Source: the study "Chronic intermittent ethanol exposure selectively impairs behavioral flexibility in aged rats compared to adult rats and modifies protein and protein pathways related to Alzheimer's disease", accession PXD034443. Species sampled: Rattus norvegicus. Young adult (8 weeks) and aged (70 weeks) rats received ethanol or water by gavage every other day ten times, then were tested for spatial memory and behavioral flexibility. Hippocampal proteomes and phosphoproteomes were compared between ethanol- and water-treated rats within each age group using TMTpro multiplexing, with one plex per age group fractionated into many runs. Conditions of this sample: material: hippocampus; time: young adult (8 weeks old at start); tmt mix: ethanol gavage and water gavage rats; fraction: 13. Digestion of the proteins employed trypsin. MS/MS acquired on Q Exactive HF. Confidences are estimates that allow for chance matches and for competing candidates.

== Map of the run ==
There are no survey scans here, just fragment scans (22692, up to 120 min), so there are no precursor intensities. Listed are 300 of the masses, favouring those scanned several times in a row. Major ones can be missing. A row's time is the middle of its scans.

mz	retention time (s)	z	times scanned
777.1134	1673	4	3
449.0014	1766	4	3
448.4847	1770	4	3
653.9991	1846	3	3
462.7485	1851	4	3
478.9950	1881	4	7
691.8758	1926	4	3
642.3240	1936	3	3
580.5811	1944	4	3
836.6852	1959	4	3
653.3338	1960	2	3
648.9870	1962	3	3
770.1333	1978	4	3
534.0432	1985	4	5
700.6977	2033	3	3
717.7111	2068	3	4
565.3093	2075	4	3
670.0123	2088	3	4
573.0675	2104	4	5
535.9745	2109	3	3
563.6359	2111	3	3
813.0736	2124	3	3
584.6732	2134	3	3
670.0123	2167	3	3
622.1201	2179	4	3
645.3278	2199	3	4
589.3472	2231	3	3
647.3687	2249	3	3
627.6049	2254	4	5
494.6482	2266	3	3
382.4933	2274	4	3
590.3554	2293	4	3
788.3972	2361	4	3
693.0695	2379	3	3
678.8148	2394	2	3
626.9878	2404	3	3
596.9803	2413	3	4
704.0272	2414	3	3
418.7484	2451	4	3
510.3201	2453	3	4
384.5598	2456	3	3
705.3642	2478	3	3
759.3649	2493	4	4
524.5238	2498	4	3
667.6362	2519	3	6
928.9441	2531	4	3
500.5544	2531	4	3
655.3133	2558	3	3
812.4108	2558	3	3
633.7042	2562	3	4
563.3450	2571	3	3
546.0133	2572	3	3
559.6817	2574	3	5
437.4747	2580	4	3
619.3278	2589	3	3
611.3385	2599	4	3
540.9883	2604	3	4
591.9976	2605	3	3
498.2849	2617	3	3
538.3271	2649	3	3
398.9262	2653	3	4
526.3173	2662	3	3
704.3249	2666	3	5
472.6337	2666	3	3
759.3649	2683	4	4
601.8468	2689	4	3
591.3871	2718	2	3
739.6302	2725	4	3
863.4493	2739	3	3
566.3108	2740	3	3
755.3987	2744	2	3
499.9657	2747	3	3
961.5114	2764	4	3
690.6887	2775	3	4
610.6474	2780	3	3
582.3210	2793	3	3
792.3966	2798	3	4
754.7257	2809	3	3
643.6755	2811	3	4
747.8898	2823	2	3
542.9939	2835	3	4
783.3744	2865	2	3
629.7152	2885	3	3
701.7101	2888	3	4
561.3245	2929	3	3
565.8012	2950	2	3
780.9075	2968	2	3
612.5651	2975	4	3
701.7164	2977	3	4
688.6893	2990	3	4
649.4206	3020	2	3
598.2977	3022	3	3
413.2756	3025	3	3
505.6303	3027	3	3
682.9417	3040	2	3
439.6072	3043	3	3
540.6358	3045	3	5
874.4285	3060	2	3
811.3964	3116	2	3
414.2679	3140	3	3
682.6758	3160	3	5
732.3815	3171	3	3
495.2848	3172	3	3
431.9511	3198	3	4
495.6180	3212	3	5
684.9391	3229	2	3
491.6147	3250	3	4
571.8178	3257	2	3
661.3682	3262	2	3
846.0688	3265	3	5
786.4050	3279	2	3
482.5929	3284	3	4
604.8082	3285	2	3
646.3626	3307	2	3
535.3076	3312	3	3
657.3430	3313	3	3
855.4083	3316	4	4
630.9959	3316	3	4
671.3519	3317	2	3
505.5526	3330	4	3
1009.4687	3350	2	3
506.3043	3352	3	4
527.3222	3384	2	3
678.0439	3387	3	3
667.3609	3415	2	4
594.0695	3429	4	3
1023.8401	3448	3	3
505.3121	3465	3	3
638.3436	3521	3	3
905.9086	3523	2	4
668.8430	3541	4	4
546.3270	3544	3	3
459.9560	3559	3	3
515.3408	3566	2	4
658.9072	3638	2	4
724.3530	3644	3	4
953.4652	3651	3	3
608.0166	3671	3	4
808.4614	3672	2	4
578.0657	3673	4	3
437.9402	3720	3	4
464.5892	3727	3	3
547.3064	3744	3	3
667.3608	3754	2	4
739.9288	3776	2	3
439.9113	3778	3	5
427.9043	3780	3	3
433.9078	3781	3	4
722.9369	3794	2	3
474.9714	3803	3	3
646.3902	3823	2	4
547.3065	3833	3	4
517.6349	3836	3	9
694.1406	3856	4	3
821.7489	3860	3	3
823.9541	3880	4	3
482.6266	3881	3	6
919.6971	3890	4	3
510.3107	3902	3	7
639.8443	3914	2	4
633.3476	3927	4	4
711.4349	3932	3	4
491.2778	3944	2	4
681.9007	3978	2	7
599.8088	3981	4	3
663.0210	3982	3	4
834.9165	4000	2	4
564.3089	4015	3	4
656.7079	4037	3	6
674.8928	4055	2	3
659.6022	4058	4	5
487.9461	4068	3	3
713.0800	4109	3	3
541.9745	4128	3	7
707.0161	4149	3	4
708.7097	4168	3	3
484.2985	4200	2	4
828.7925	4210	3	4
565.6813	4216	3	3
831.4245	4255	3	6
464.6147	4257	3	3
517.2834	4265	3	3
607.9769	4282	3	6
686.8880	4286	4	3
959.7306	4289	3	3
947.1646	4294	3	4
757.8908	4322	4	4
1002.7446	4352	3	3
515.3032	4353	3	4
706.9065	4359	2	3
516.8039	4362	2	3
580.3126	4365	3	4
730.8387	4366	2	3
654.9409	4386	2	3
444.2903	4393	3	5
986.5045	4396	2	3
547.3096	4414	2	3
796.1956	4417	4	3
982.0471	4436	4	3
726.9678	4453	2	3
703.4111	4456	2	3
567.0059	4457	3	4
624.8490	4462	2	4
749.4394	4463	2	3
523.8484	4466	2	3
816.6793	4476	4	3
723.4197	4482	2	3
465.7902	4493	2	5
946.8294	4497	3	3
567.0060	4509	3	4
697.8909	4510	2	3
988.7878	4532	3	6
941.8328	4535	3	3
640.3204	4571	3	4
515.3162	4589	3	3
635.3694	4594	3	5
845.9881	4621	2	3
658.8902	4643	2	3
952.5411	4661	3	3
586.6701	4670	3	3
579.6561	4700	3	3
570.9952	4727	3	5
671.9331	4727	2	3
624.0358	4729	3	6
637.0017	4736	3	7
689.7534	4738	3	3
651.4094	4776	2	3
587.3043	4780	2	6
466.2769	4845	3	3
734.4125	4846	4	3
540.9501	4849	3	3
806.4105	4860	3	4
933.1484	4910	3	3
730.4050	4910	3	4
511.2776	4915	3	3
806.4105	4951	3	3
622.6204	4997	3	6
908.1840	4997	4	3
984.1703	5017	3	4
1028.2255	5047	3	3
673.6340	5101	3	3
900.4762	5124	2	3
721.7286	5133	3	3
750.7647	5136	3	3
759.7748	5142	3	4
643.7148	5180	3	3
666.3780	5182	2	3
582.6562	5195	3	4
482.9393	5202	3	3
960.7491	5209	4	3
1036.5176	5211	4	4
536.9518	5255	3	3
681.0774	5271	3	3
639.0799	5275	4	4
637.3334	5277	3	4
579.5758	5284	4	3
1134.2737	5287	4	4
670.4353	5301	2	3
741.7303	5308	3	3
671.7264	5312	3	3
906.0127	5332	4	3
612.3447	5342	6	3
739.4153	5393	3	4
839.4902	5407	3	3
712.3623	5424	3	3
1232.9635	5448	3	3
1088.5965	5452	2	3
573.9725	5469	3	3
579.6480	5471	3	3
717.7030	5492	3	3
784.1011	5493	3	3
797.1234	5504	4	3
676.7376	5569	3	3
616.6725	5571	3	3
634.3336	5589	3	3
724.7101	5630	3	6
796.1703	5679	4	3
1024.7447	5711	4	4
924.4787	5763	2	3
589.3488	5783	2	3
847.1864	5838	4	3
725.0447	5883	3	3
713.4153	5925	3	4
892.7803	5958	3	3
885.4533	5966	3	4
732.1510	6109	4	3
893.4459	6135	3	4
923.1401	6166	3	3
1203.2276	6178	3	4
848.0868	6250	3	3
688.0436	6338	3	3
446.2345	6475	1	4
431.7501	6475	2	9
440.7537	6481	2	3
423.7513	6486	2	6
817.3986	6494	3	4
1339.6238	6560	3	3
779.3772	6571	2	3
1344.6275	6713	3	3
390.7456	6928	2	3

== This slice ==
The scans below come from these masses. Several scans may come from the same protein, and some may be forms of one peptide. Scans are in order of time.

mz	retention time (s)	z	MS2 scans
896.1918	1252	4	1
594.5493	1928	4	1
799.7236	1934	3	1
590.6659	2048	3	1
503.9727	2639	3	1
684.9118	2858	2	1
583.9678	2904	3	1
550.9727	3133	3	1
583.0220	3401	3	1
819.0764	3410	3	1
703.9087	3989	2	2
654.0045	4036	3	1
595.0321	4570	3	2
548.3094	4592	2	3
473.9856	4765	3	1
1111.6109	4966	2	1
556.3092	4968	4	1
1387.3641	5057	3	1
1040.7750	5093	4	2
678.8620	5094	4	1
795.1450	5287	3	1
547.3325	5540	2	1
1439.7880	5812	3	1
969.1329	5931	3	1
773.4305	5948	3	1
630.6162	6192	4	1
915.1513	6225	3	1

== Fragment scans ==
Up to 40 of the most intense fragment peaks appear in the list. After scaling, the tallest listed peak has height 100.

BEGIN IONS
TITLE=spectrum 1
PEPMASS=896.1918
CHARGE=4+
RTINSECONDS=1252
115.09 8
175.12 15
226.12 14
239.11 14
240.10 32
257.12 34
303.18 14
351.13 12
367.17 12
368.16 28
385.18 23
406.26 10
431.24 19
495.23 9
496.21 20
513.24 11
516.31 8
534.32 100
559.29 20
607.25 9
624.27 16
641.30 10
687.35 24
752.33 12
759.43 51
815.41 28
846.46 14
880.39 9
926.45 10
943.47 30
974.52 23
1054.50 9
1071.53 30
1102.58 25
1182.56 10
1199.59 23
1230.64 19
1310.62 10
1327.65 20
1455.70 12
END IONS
Putative peptide: [+304.2071]-TQPQSQQQQQQQQQQQQQQQQQQQQR, near certain
Source protein: Cytoplasmic polyadenylation element binding protein 3 (Cpeb3, D4AD99)
Peak identities:
mz,ion
175.12,y1
226.12,int(QP)
257.12,int(QQ)
303.18,y2
385.18,int(QQQ)
406.26,b1
431.24,y3
513.24,int(QQQQ)
516.31,b2-H2O
534.32,b2
559.29,y4
687.35,y5
759.43,b4
815.41,y6
846.46,b5
926.45,y7-NH3
943.47,y7
974.52,b6
1054.50,y8-NH3
1071.53,y8
1102.58,b7
1182.56,y9-NH3
1199.59,y9
1230.64,b8
1310.62,y10-NH3
1327.65,y10
1455.70,y11

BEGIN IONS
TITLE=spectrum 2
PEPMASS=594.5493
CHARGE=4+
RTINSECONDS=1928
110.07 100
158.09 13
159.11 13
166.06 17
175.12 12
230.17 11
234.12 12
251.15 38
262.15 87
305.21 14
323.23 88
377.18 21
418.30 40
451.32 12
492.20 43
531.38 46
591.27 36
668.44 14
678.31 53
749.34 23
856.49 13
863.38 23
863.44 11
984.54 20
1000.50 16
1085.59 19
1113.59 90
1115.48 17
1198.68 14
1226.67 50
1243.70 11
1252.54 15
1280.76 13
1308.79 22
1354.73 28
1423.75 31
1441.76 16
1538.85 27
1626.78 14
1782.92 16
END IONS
Putative peptide: [+304.2071]-IHVSDQELQSANASVDDSR, near certain
Source protein: Ubiquitin-like modifier-activating enzyme 1 (Uba1, Q5U300)
Peak identities:
mz,ion
110.07,imm H
158.09,y1-NH3
175.12,y1
262.15,y2
305.21,intact tag
377.18,y3
418.30,b1
492.20,y4
591.27,y5
678.31,y6
749.34,y7
856.49,b5
863.38,y8
984.54,b6
1085.59,a7
1113.59,b7
1198.68,a8
1226.67,b8
1354.73,b9
1423.75,b10-H2O
1441.76,b10

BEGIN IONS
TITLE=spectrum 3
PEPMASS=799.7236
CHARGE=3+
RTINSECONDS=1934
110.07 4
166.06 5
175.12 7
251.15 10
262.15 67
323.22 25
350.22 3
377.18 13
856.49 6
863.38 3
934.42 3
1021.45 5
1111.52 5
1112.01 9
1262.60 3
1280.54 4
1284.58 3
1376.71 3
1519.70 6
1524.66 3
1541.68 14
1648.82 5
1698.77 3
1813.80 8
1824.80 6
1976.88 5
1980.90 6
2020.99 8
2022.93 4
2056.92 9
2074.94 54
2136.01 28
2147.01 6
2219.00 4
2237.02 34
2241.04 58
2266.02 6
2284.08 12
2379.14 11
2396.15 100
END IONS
Against scan 2, this peptide measures about 21.98 Da heavier. The peaks in common include scan 2's b5, y1, y2, y3 and y8. Moved by the same mass: that scan's b9 to 1376.71.
Putative peptide: [+304.2071]-IHVSDQELQSANASVDDSR plus a sodium ion in place of a proton (+21.982 Da), site not determined, very likely
Source protein: Ubiquitin-like modifier-activating enzyme 1 (Uba1, Q5U300)
Peak identities:
mz,ion
110.07,imm H
175.12,y1
262.15,y2
377.18,y3
856.49,b5
863.38,y8
934.42,y9
1021.45,y10
1262.60,y12
1376.71,b9
1524.66,y14-NH3
1541.68,y14
1648.82,b12
1824.80,y17-H2O
2020.99,b16
2136.01,b17

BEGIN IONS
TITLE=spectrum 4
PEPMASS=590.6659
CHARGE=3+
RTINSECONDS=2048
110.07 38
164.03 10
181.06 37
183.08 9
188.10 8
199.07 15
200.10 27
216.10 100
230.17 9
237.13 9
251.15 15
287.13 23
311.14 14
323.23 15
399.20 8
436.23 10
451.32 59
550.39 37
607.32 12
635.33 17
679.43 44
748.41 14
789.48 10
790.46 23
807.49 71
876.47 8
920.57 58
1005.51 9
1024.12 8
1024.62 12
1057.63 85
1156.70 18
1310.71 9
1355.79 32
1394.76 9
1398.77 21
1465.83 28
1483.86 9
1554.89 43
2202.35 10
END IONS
Putative peptide: SQAQAQVHLQEVK[+304.2071], near certain
Source protein: Synaptotagmin-5 (Syt5, P47861)
Peak identities:
mz,ion
110.07,imm H
188.10,a2
199.07,b2-NH3
200.10,int(QA)
216.10,b2
237.13,int(VH)
251.15,int(HL)
287.13,b3
399.20,int(QAQA)
436.23,int(AQVH)
451.32,y1
550.39,y2
679.43,y3
789.48,y4-H2O
790.46,y4-NH3
807.49,y4
920.57,y5
1057.63,y6
1156.70,y7
1355.79,y9
1483.86,y10
1554.89,y11

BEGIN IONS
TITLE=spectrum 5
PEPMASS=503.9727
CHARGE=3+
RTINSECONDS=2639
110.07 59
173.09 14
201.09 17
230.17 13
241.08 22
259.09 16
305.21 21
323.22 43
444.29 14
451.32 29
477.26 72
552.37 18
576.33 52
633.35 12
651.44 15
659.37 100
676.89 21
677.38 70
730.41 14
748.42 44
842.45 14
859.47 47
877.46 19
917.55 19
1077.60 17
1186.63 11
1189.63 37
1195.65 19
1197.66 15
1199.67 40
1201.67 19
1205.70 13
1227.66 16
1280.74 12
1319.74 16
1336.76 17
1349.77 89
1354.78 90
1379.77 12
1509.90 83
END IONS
Putative peptide: [+304.2071]-RPWDVTK[+304.2071], toss-up
Source protein: Ubiquitin-like modifier-activating enzyme 1 (Uba1, Q5U300), if the peptide is right
Peak identities:
mz,ion
305.21,intact tag
451.32,y1
552.37,y2
651.44,y3
842.45,b4-NH3
859.47,b4
1509.90,p

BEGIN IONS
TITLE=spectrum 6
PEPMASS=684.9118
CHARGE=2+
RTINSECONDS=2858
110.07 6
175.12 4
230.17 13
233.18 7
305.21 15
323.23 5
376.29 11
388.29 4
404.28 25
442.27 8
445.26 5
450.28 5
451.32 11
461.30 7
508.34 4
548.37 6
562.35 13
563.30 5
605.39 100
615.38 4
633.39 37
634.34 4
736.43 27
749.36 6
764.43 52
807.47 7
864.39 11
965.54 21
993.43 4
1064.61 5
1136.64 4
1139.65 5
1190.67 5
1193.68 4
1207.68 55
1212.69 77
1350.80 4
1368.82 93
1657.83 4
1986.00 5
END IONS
Putative peptide: [+304.2071]-VGTAMPGK[+304.2071], near certain
Source protein: 1,4-alpha-glucan branching enzyme (Gbe1, A0A0G2JTB2)
Peak identities:
mz,ion
305.21,intact tag
376.29,a1
404.28,b1
451.32,y1
461.30,b2
508.34,y2
562.35,b3
605.39,y3
615.38,b4-H2O
633.39,b4
736.43,y4
764.43,b5
807.47,y5
965.54,y7
1368.82,p

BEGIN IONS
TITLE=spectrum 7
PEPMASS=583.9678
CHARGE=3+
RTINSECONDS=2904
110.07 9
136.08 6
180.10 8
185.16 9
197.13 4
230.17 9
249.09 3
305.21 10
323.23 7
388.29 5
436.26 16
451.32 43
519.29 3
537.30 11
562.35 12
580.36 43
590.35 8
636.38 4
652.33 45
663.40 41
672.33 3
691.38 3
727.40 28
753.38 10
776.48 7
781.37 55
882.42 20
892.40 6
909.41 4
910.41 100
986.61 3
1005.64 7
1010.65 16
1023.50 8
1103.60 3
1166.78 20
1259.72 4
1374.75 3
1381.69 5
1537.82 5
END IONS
Putative peptide: [+304.2071]-MTDEEIM[+15.9949]EK[+304.2071], near certain
Source protein: Serine/threonine-protein kinase PAK 2 (Pak2, Q64303)
Peak identities:
mz,ion
305.21,intact tag
436.26,b1
451.32,y1
519.29,b2-H2O
537.30,b2
562.35,y2-H2O
580.36,y2
652.33,b3
663.40,y3-CH4SO
727.40,y3
753.38,a4
776.48,y4-CH4SO
781.37,b4
882.42,a5
892.40,b5-H2O
910.41,b5
1023.50,b6

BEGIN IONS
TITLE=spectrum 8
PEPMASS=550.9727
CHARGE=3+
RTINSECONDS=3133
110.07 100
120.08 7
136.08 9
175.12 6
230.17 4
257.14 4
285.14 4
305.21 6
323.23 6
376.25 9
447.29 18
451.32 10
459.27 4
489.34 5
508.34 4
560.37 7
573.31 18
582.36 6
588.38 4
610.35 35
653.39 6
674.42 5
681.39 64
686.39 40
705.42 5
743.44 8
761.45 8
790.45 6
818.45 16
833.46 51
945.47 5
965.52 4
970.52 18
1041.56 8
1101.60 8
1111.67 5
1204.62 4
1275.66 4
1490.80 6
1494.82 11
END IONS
Putative peptide: [+304.2071]-AAYAHFLNVQGR, near certain
Source protein: Iron-sulfur cluster assembly factor IBA57, mitochondrial (Iba57, D4ADG2)
Peak identities:
mz,ion
110.07,imm H
120.08,imm F
136.08,imm Y
175.12,y1
257.14,int(HF-CO)
285.14,int(HF)
305.21,intact tag
376.25,b1
447.29,b2
459.27,y4
573.31,y5
582.36,a3
610.35,b3
653.39,a4
681.39,b4
686.39,y6
790.45,a5
818.45,b5
833.46,y7
965.52,b6
970.52,y8
1041.56,y9
1204.62,y10
1275.66,y11

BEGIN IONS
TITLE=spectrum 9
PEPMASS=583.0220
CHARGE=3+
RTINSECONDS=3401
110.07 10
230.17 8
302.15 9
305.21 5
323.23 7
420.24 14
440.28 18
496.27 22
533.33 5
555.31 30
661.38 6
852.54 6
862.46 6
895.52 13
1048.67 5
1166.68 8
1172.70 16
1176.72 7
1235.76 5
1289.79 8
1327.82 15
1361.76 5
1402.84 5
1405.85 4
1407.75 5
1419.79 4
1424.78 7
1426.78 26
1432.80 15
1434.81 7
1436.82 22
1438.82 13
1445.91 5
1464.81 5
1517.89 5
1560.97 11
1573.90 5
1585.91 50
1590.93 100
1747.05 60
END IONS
Putative peptide: [+304.2071]-DK[+304.2071]PVQIRPW, very likely
Source protein: Cytoplasmic polyadenylation element binding protein 3 (Cpeb3, D4AD99)
Peak identities:
mz,ion
302.15,y2
305.21,intact tag
420.24,b1
852.54,b2
895.52,y7
1048.67,b4
1176.72,b5
1327.82,y8
1445.91,b7
1747.05,p

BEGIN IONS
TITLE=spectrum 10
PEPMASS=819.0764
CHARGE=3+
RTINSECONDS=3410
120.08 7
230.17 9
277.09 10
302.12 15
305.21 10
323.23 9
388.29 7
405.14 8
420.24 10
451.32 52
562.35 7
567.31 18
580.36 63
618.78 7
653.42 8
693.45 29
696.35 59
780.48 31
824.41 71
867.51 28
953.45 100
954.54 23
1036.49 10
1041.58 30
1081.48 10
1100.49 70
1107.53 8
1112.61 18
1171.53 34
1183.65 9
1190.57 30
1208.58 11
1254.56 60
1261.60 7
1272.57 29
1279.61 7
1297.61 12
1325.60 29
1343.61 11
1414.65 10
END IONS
Putative peptide: [+304.2071]-DFEQEM[+15.9949]ATAASSSSLEK[+304.2071], near certain
Source protein: Actin, cytoplasmic 1 (Actb, P60711) (or a close relative)
Peak identities:
mz,ion
120.08,imm F
277.09,int(EM[+15.9949])
305.21,intact tag
405.14,int(QEM[+15.9949])
420.24,b1
451.32,y1
562.35,y2-H2O
567.31,b2
580.36,y2
693.45,y3
696.35,b3
780.48,y4
824.41,b4
867.51,y5
953.45,b5
954.54,y6
1036.49,b6-CH4SO
1041.58,y7
1100.49,b6
1107.53,b7-CH4SO
1112.61,y8
1171.53,b7
1183.65,y9
1208.58,b8-CH4SO
1254.56,b8-H2O
1272.57,b8
1279.61,b9-CH4SO
1325.60,b9-H2O
1343.61,b9
1414.65,b10

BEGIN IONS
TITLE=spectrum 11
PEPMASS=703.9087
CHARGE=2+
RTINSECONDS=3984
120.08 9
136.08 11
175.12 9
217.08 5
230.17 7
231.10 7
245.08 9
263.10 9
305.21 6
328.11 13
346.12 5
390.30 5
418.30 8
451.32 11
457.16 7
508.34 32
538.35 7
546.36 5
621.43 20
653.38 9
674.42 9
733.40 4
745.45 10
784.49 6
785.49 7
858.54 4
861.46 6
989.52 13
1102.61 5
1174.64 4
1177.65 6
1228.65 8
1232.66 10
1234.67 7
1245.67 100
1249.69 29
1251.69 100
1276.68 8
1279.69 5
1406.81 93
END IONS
Putative peptide: [+304.2071]-LQQALTC[+57.0215]LR, very likely
Source protein: Kinase suppressor of ras 1 (Ksr1, A0A8I6AAT0)
Peak identities:
mz,ion
175.12,y1
305.21,intact tag
390.30,a1
418.30,b1
546.36,b2
674.42,b3
733.40,y6
745.45,b4
858.54,b5
861.46,y7
989.52,y8
1406.81,p

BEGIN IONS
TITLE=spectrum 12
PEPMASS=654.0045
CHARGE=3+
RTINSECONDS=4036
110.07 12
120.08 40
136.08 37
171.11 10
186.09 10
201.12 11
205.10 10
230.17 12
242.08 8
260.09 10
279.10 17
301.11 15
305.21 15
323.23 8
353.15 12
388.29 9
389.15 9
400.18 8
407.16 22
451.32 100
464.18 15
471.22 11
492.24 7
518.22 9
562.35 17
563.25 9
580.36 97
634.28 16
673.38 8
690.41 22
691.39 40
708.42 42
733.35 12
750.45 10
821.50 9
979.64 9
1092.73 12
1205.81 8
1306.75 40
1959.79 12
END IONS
Putative peptide: YDGQVAVFGSDLQEK[+304.2071], very likely
Source protein: Ubiquitin-like modifier-activating enzyme 1 (Uba1, Q5U300)
Peak identities:
mz,ion
120.08,imm F
136.08,imm Y
171.11,int(VA)
186.09,int(GQ)
205.10,int(FG)
242.08,int(GSD-H2O)
260.09,int(GSD)
279.10,b2
301.11,int(DGQ)
305.21,intact tag
400.18,int(DGQV)
407.16,int(FGSD)
451.32,y1
464.18,b4
562.35,y2-H2O
563.25,b5
580.36,y2
634.28,b6
690.41,y3-H2O
691.39,y3-NH3
708.42,y3
733.35,b7
821.50,y4

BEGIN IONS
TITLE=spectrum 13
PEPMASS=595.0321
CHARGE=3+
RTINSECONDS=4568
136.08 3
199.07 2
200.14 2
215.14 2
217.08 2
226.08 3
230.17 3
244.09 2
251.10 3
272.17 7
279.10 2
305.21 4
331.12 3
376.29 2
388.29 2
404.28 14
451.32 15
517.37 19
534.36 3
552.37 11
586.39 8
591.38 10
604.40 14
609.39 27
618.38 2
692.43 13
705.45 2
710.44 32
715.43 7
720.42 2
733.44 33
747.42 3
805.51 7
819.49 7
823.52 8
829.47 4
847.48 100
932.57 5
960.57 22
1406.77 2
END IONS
Putative peptide: [+304.2071]-VLSENILTGTK[+304.2071], near certain
Source protein: Cytosolic acyl coenzyme A thioester hydrolase (Acot7, Q64559)
Peak identities:
mz,ion
199.07,int(SE-H2O)
215.14,int(LT)
217.08,int(SE)
226.08,int(EN-H2O)
244.09,int(EN)
305.21,intact tag
331.12,int(SEN)
376.29,a1
404.28,b1
451.32,y1
517.37,b2
534.36,y2-H2O
552.37,y2
586.39,b3-H2O
591.38,y3-H2O
604.40,b3
609.39,y3
692.43,y4-H2O
705.45,a4
710.44,y4
715.43,b4-H2O
733.44,b4
805.51,y5-H2O
819.49,a5
823.52,y5
829.47,b5-H2O
847.48,b5
932.57,a6
960.57,b6

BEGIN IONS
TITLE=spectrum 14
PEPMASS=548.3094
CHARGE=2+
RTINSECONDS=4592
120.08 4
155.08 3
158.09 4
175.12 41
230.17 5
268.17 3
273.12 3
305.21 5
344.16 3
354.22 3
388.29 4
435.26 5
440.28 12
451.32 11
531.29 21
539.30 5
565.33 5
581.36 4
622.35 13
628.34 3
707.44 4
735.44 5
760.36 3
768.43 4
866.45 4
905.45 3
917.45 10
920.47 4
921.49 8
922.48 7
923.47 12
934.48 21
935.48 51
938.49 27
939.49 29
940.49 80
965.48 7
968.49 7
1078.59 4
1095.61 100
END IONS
Putative peptide: [+304.2071]-YPGIADR, near certain
Source protein: Actin, cytoplasmic 1 (Actb, P60711) (or a close relative)
Peak identities:
mz,ion
158.09,y1-NH3
175.12,y1
268.17,int(PGI)
273.12,y2-NH3
305.21,intact tag
344.16,y3-NH3
440.28,a1
531.29,y5
539.30,p-H2O++
565.33,b2
622.35,b3
628.34,y6
707.44,a4
735.44,b4
921.49,b6
1095.61,p

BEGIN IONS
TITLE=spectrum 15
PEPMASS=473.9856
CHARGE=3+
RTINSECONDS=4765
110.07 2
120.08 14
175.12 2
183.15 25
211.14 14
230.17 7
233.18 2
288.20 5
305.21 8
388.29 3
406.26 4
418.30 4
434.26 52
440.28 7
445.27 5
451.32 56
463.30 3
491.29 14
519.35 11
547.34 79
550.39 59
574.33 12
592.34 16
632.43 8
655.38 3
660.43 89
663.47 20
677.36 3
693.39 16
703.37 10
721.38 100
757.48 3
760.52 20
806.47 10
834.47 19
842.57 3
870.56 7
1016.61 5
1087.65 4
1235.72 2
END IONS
Putative peptide: [+304.2071]-EILPLVK[+304.2071], near certain
Source protein: Protein phosphatase 4, regulatory subunit 4 (Ppp4r4, A0A8I6ADF5)
Peak identities:
mz,ion
183.15,int(LP-CO)
211.14,int(LP)
305.21,intact tag
406.26,a1
434.26,b1
451.32,y1
519.35,a2
547.34,b2
550.39,y2
632.43,a3
660.43,b3
663.47,y3
757.48,b4
760.52,y4
842.57,a5
870.56,b5

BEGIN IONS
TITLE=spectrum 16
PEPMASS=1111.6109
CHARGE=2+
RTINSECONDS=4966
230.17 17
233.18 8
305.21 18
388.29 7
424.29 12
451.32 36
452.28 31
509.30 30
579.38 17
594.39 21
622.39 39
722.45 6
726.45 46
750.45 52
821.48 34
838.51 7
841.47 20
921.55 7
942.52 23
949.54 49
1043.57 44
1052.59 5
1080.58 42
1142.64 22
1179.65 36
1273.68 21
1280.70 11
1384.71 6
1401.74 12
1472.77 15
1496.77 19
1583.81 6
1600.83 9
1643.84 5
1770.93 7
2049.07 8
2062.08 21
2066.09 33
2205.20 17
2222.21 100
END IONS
Putative peptide: [+304.2071]-FGIQAQMVTTDFQK[+304.2071], near certain
Source protein: Proteasome subunit beta type-3 (Psmb3, P40112)
Peak identities:
mz,ion
305.21,intact tag
424.29,a1
451.32,y1
452.28,b1
509.30,b2
579.38,y2
594.39,a3
622.39,b3
722.45,a4
726.45,y3
750.45,b4
821.48,b5
841.47,y4
921.55,a6
942.52,y5
949.54,b6
1043.57,y6
1052.59,a7
1080.58,b7
1142.64,y7
1179.65,b8
1273.68,y8
1280.70,b9
1384.71,y9-NH3
1401.74,y9
1472.77,y10
1496.77,b11
1583.81,y11-NH3
1600.83,y11
1643.84,b12
1770.93,y13
2222.21,p

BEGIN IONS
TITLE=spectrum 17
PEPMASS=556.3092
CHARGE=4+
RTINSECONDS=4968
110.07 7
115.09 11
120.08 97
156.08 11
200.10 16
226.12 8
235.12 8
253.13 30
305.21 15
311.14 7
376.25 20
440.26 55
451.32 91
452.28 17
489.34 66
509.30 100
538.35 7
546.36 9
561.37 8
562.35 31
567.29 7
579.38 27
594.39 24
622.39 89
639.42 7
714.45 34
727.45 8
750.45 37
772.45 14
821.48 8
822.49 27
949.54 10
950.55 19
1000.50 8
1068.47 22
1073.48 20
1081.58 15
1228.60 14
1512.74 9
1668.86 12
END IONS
Same neutral mass as scan 16, at another charge and at about the same time. The peaks in common include scan 16's b1, b2, b3, b4, b5, b6, y1 and y2.
Putative peptide: [+304.2071]-FGIQAQMVTTDFQK[+304.2071], near certain
Source protein: Proteasome subunit beta type-3 (Psmb3, P40112)
Peak identities:
mz,ion
120.08,imm F
200.10,int(QA)
305.21,intact tag
451.32,y1
452.28,b1
509.30,b2
561.37,y2-H2O
562.35,y2-NH3
579.38,y2
594.39,a3
622.39,b3
750.45,b4
821.48,b5
949.54,b6

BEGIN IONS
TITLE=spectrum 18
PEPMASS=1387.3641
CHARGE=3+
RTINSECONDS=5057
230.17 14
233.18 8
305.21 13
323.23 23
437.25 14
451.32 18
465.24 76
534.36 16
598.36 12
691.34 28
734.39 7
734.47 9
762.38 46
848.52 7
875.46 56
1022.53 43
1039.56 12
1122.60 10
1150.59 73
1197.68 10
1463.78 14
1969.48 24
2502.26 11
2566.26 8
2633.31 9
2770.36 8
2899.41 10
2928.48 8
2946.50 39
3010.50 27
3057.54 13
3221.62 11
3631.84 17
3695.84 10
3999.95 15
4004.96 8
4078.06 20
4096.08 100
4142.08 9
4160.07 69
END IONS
Putative peptide: [+304.2071]-FRC[+57.0215]PEALFQPSFLGMESC[+57.0215]GIHETTFNSIM[+15.9949]K[+304.2071] via the M+1 peak, toss-up
Source protein: Actin, cytoplasmic 1 (Actb, P60711) (or a close relative), if the peptide is right
Peak identities:
mz,ion
305.21,intact tag
451.32,y1
534.36,y2-CH4SO
598.36,y2
734.47,y4-CH4SO
848.52,y5-CH4SO
1197.68,y8-CH4SO
1463.78,y10-CH4SO
2770.36,y22-CH4SO

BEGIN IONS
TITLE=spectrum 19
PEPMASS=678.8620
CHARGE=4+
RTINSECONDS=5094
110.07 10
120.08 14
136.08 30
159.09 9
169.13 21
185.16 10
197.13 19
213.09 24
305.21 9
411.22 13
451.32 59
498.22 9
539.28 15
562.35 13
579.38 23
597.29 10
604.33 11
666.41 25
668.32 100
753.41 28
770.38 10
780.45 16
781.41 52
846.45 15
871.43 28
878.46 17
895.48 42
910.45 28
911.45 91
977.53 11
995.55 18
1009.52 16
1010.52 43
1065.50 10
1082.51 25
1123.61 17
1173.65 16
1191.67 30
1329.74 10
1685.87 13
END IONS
Putative peptide: [+304.2071]-SM[+15.9949]EIEVLVDADPVVDNSQK[+304.2071], near certain
Source protein: Cytosolic acyl coenzyme A thioester hydrolase (Acot7, Q64559)
Peak identities:
mz,ion
169.13,int(PV-CO)
197.13,int(PV)
213.09,int(DP)
305.21,intact tag
411.22,int(DPVV)
451.32,y1
539.28,b2
562.35,y2-NH3
579.38,y2
604.33,b3-CH4SO
666.41,y3
668.32,b3
753.41,a4
780.45,y4
781.41,b4
846.45,b5-CH4SO
878.46,y5-NH3
895.48,y5
910.45,b5
977.53,y6-NH3
1009.52,b6
1173.65,y8-NH3

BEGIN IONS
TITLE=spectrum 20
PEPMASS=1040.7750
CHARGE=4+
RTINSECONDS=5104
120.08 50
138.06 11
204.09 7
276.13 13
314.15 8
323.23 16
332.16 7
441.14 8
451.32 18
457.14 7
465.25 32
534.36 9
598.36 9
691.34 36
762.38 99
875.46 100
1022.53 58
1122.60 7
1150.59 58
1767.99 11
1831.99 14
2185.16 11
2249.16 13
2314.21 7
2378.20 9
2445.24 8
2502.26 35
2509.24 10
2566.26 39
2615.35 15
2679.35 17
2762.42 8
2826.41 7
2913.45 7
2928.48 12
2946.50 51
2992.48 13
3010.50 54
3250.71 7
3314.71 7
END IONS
Putative peptide: [+304.2071]-FRC[+57.0215]PEALFQPSFLGMESC[+57.0215]GIHETTFNSIM[+15.9949]K[+304.2071] via the M+1 peak, toss-up
Source protein: Actin, cytoplasmic 1 (Actb, P60711) (or a close relative), if the peptide is right
Peak identities:
mz,ion
120.08,imm F
451.32,y1
534.36,y2-CH4SO
598.36,y2

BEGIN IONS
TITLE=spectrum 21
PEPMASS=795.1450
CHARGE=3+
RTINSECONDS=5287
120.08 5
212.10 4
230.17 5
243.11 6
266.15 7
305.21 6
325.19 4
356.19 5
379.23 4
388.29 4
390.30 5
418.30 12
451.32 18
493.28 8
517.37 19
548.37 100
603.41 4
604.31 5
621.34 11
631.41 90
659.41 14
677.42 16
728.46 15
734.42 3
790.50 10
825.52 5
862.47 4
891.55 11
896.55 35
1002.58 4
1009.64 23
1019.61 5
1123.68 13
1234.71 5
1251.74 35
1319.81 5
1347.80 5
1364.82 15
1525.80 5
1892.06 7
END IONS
Putative peptide: [+304.2071]-LVNPPALNQLQTLEPK[+304.2071], near certain
Source protein: Acyl-coenzyme A thioesterase 8 (Acot8, Q8VHK0)
Peak identities:
mz,ion
212.10,int(NP)
243.11,int(NQ)
266.15,int(PPA)
305.21,intact tag
356.19,int(LNQ)
379.23,int(PPAL)
390.30,a1
418.30,b1
451.32,y1
493.28,int(PPALN)
517.37,b2
548.37,y2
603.41,a3
621.34,int(PPALNQ)
631.41,b3
659.41,y3-H2O
677.42,y3
728.46,b4
790.50,y4
825.52,b5
891.55,y5
896.55,b6
1002.58,y6-NH3
1009.64,b7
1019.61,y6
1123.68,b8
1234.71,b9-NH3
1251.74,b9
1347.80,b10-NH3
1364.82,b10

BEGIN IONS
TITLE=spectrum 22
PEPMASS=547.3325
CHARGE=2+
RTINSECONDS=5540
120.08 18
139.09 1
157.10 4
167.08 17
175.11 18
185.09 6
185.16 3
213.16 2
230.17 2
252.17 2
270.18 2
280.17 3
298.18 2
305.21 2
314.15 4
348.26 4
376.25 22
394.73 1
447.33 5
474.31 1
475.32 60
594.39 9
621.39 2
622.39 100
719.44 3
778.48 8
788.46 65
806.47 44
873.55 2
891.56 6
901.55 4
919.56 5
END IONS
Putative peptide: [+304.2071]-AVFPSIVG, near certain
Source protein: Actin, cytoplasmic 1 (Actb, P60711) (or a close relative)
Peak identities:
mz,ion
120.08,imm F
157.10,y2-H2O
167.08,int(PS-H2O)
175.11,y2
185.09,int(PS)
185.16,int(IV-CO)
213.16,int(IV)
270.18,y3-H2O
280.17,int(PSI-H2O)
298.18,int(PSI)
305.21,intact tag
348.26,a1
376.25,b1
447.33,a2
475.32,b2
594.39,a3
622.39,b3
719.44,b4
778.48,a5
788.46,b5-H2O
806.47,b5
891.56,a6
901.55,b6-H2O
919.56,b6

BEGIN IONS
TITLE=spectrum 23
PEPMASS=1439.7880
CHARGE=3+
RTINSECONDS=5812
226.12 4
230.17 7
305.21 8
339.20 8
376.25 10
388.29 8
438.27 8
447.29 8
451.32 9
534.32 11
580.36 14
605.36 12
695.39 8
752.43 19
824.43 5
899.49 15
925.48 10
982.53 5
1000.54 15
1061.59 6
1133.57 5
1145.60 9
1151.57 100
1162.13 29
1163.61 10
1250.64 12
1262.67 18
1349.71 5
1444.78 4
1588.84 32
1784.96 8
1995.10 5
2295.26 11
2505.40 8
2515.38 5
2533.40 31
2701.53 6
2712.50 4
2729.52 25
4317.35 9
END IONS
Putative peptide: [+304.2071]-AASAFFTYVSLNQEGK[+304.2071]PLPVPQLVPETEDEK[+304.2071], near certain
Source protein: Cytosolic acyl coenzyme A thioester hydrolase (Acot7, Q64559)
Peak identities:
mz,ion
226.12,int(PQ)
305.21,intact tag
339.20,int(PQL)
376.25,b1
438.27,int(VPQL)
447.29,b2
451.32,y1
534.32,b3
580.36,y2
605.36,b4
695.39,y3
752.43,b5
824.43,y4
899.49,b6
925.48,y5
982.53,b7-H2O
1000.54,b7
1133.57,y7-H2O
1145.60,b8-H2O
1151.57,y7
1162.13,b16++
1163.61,b8
1250.64,y8
1262.67,b9
1349.71,b10
1444.78,b11-H2O
1588.84,y11
1784.96,y13
1995.10,y15
2505.40,a18
2515.38,b18-H2O
2533.40,b18
2701.53,a20
2712.50,b20-NH3
2729.52,b20
4317.35,p

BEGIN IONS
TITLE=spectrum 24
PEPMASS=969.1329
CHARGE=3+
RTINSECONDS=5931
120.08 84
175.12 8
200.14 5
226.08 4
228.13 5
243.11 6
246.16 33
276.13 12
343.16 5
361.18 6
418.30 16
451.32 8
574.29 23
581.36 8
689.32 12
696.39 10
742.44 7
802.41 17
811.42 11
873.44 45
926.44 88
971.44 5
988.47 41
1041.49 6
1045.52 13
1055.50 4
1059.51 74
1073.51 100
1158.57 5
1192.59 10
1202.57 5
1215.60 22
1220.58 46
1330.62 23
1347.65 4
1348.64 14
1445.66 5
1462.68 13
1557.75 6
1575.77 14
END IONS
Putative peptide: [+304.2071]-IYDDDFFQNLDGVAN[+0.9840]ALDNVDAR, near certain
Source protein: Ubiquitin-like modifier-activating enzyme 1 (Uba1, Q5U300)
Peak identities:
mz,ion
120.08,imm F
175.12,y1
200.14,int(NL-CO)
228.13,int(NL)
243.11,int(QN)
246.16,y2
276.13,int(FQ)
361.18,y3
418.30,b1
574.29,y5
581.36,b2
689.32,y6
696.39,b3
802.41,y7
811.42,b4
873.44,y8
926.44,b5
971.44,y9-NH3
988.47,y9
1041.49,y10-H2O
1045.52,a6
1055.50,b6-H2O
1059.51,y10
1073.51,b6
1158.57,y11
1192.59,a7
1202.57,b7-H2O
1215.60,y12
1220.58,b7
1330.62,y13
1348.64,b8
1445.66,b9-NH3
1462.68,b9
1557.75,y15
1575.77,b10

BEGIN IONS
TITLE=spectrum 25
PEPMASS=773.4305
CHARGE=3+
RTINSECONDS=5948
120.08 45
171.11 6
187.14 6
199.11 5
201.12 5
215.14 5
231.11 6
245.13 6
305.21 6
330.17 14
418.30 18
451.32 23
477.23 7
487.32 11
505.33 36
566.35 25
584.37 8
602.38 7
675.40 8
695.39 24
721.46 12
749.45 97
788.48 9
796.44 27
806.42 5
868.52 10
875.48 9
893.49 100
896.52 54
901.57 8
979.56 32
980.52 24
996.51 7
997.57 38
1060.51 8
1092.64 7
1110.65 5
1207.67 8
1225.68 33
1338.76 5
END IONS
Putative peptide: [+304.2071]-LSPFFTLDLSPTEDK[+304.2071], near certain
Source protein: Rho GTPase activating protein 32 (Arhgap32, A0ABK0LN08)
Peak identities:
mz,ion
120.08,imm F
171.11,int(PT-CO)
187.14,int(TL-CO)
199.11,int(PT)
201.12,int(LS)
215.14,int(TL)
245.13,int(PF)
305.21,intact tag
330.17,int(TLD)
418.30,b1
451.32,y1
477.23,int(FTLD)
487.32,b2-H2O
505.33,b2
566.35,y2
584.37,b3-H2O
602.38,b3
695.39,y3
721.46,a4
749.45,b4
796.44,y4
868.52,a5
875.48,y5-H2O
893.49,y5
896.52,b5
979.56,b6-H2O
980.52,y6
997.57,b6
1092.64,b7-H2O
1110.65,b7
1207.67,b8-H2O
1225.68,b8
1338.76,b9

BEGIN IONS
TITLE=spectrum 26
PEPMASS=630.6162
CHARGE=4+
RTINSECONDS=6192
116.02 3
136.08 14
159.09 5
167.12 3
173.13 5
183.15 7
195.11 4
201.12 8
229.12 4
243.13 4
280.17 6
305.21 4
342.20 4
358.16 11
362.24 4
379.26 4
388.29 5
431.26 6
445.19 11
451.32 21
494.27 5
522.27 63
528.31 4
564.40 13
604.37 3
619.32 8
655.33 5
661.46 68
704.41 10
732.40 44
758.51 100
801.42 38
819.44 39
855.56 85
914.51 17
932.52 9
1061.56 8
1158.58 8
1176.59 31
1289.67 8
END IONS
Putative peptide: [+304.2071]-GC[+57.0215]PLSLEDLLYVPPPLK[+304.2071], near certain
Source protein: Calmodulin regulated spectrin-associated protein family, member 3 (Camsap3, A0A8I6AHT4)
Peak identities:
mz,ion
136.08,imm Y
167.12,int(PP-CO)
173.13,int(LS-CO)
195.11,int(PP)
201.12,int(LS)
229.12,int(DL)
243.13,int(LE)
305.21,intact tag
342.20,int(DLL)
358.16,int(LED)
362.24,b1
445.19,int(SLED)
451.32,y1
494.27,a2
522.27,b2
564.40,y2
619.32,b3
655.33,int(PLSLED)
661.46,y3
704.41,a4
732.40,b4
758.51,y4
801.42,b5-H2O
819.44,b5
855.56,y5
914.51,b6-H2O
932.52,b6
1061.56,b7
1158.58,b8-H2O
1176.59,b8
1289.67,b9

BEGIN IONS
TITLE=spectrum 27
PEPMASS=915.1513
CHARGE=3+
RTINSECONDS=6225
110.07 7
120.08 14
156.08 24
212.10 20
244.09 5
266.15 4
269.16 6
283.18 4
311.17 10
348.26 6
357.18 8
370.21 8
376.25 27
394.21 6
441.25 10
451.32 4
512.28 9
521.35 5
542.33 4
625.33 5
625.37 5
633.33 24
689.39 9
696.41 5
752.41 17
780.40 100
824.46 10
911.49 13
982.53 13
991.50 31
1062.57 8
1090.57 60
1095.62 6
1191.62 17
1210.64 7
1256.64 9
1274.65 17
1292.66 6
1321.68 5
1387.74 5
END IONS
Putative peptide: [+304.2071]-APC[+57.0215]FPNVTTLQDLASGAALAATIH, near certain
Source protein: Calmodulin regulated spectrin-associated protein family, member 3 (Camsap3, A0A8I6AHT4)
Peak identities:
mz,ion
110.07,imm H
120.08,imm F
156.08,y1
212.10,int(PN)
244.09,int(QD)
269.16,y2
311.17,int(PNV)
348.26,a1
357.18,int(LQD)
370.21,y3
376.25,b1
441.25,y4
512.28,y5
625.37,y6
633.33,b3
696.41,y7
752.41,a4
780.40,b4
824.46,y9
911.49,y10
982.53,y11
991.50,b6
1062.57,a7
1090.57,b7
1095.62,y12
1191.62,b8
1210.64,y13
1274.65,b9-H2O
1292.66,b9
1321.68,y14-NH3
1387.74,b10-H2O

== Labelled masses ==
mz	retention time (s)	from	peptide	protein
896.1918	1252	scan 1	[+304.2071]-TQPQSQQQQQQQQQQQQQQQQQQQQR	Cpeb3
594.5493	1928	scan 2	[+304.2071]-IHVSDQELQSANASVDDSR	Uba1
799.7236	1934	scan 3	[+304.2071]-IHVSDQELQSANASVDDSR with a sodium ion in place of a proton (+21.982 Da); the site is not settled	Uba1
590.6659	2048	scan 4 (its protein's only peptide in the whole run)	SQAQAQVHLQEVK[+304.2071]	Syt5 (rests on one peptide)
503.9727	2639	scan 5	[+304.2071]-RPWDVTK[+304.2071] (uncertain)	Uba1, if the peptide is right
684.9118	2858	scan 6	[+304.2071]-VGTAMPGK[+304.2071]	Gbe1
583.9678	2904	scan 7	[+304.2071]-MTDEEIM[+15.9949]EK[+304.2071]	Pak2
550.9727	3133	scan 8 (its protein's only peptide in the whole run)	[+304.2071]-AAYAHFLNVQGR	Iba57 (rests on one peptide)
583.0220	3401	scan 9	[+304.2071]-DK[+304.2071]PVQIRPW	Cpeb3
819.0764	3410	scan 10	[+304.2071]-DFEQEM[+15.9949]ATAASSSSLEK[+304.2071]	Actb (or a close relative)
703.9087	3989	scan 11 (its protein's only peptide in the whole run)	[+304.2071]-LQQALTC[+57.0215]LR	Ksr1 (rests on one peptide)
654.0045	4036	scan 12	YDGQVAVFGSDLQEK[+304.2071]	Uba1
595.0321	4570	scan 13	[+304.2071]-VLSENILTGTK[+304.2071]	Acot7
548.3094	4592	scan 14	[+304.2071]-YPGIADR	Actb (or a close relative)
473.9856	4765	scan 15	[+304.2071]-EILPLVK[+304.2071]	Ppp4r4
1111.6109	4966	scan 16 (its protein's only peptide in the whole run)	[+304.2071]-FGIQAQMVTTDFQK[+304.2071]	Psmb3 (rests on one peptide)
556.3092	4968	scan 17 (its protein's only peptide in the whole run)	[+304.2071]-FGIQAQMVTTDFQK[+304.2071]	Psmb3 (rests on one peptide)
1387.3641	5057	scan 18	[+304.2071]-FRC[+57.0215]PEALFQPSFLGMESC[+57.0215]GIHETTFNSIM[+15.9949]K[+304.2071] via the M+1 peak (uncertain)	Actb (or a close relative), if the peptide is right
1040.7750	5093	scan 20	[+304.2071]-FRC[+57.0215]PEALFQPSFLGMESC[+57.0215]GIHETTFNSIM[+15.9949]K[+304.2071] via the M+1 peak (uncertain)	Actb (or a close relative), if the peptide is right
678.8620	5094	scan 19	[+304.2071]-SM[+15.9949]EIEVLVDADPVVDNSQK[+304.2071]	Acot7
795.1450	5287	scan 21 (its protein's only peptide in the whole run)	[+304.2071]-LVNPPALNQLQTLEPK[+304.2071]	Acot8 (rests on one peptide)
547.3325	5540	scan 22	[+304.2071]-AVFPSIVG	Actb (or a close relative)
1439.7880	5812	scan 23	[+304.2071]-AASAFFTYVSLNQEGK[+304.2071]PLPVPQLVPETEDEK[+304.2071]	Acot7
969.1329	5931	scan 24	[+304.2071]-IYDDDFFQNLDGVAN[+0.9840]ALDNVDAR	Uba1
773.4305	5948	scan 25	[+304.2071]-LSPFFTLDLSPTEDK[+304.2071]	Arhgap32
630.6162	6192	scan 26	[+304.2071]-GC[+57.0215]PLSLEDLLYVPPPLK[+304.2071]	Camsap3
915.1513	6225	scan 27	[+304.2071]-APC[+57.0215]FPNVTTLQDLASGAALAATIH	Camsap3

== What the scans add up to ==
- Scans 1 and 9: 2 peptides of Cytoplasmic polyadenylation element binding protein 3 (Cpeb3, D4AD99). These scans cover residues 58-83 and 603-611 of its 779 residues.
- Scans 2, 3, 12 and 24: 3 peptides of Ubiquitin-like modifier-activating enzyme 1 (Uba1, Q5U300). These scans cover residues 451-465, 559-581 and 807-825 of its 1058 residues. Scan 5 may belong here too.
- Scans 10, 14 and 22: 3 peptides of Actin, cytoplasmic 1 (Actb, P60711). These scans cover residues 29-36, 222-238 and 306-312 of its 375 residues. Each could also come from a close relative. Scans 18 and 20 may belong here too.
- Scans 13, 19 and 23: 3 peptides of Cytosolic acyl coenzyme A thioester hydrolase (Acot7, Q64559). These scans cover residues 143-153, 304-322 and 326-356 of its 381 residues.
- Scans 26 and 27: 2 peptides of Calmodulin regulated spectrin-associated protein family, member 3 (Camsap3, A0A8I6AHT4). These scans cover residues 247-270 and 311-327 of its 1281 residues.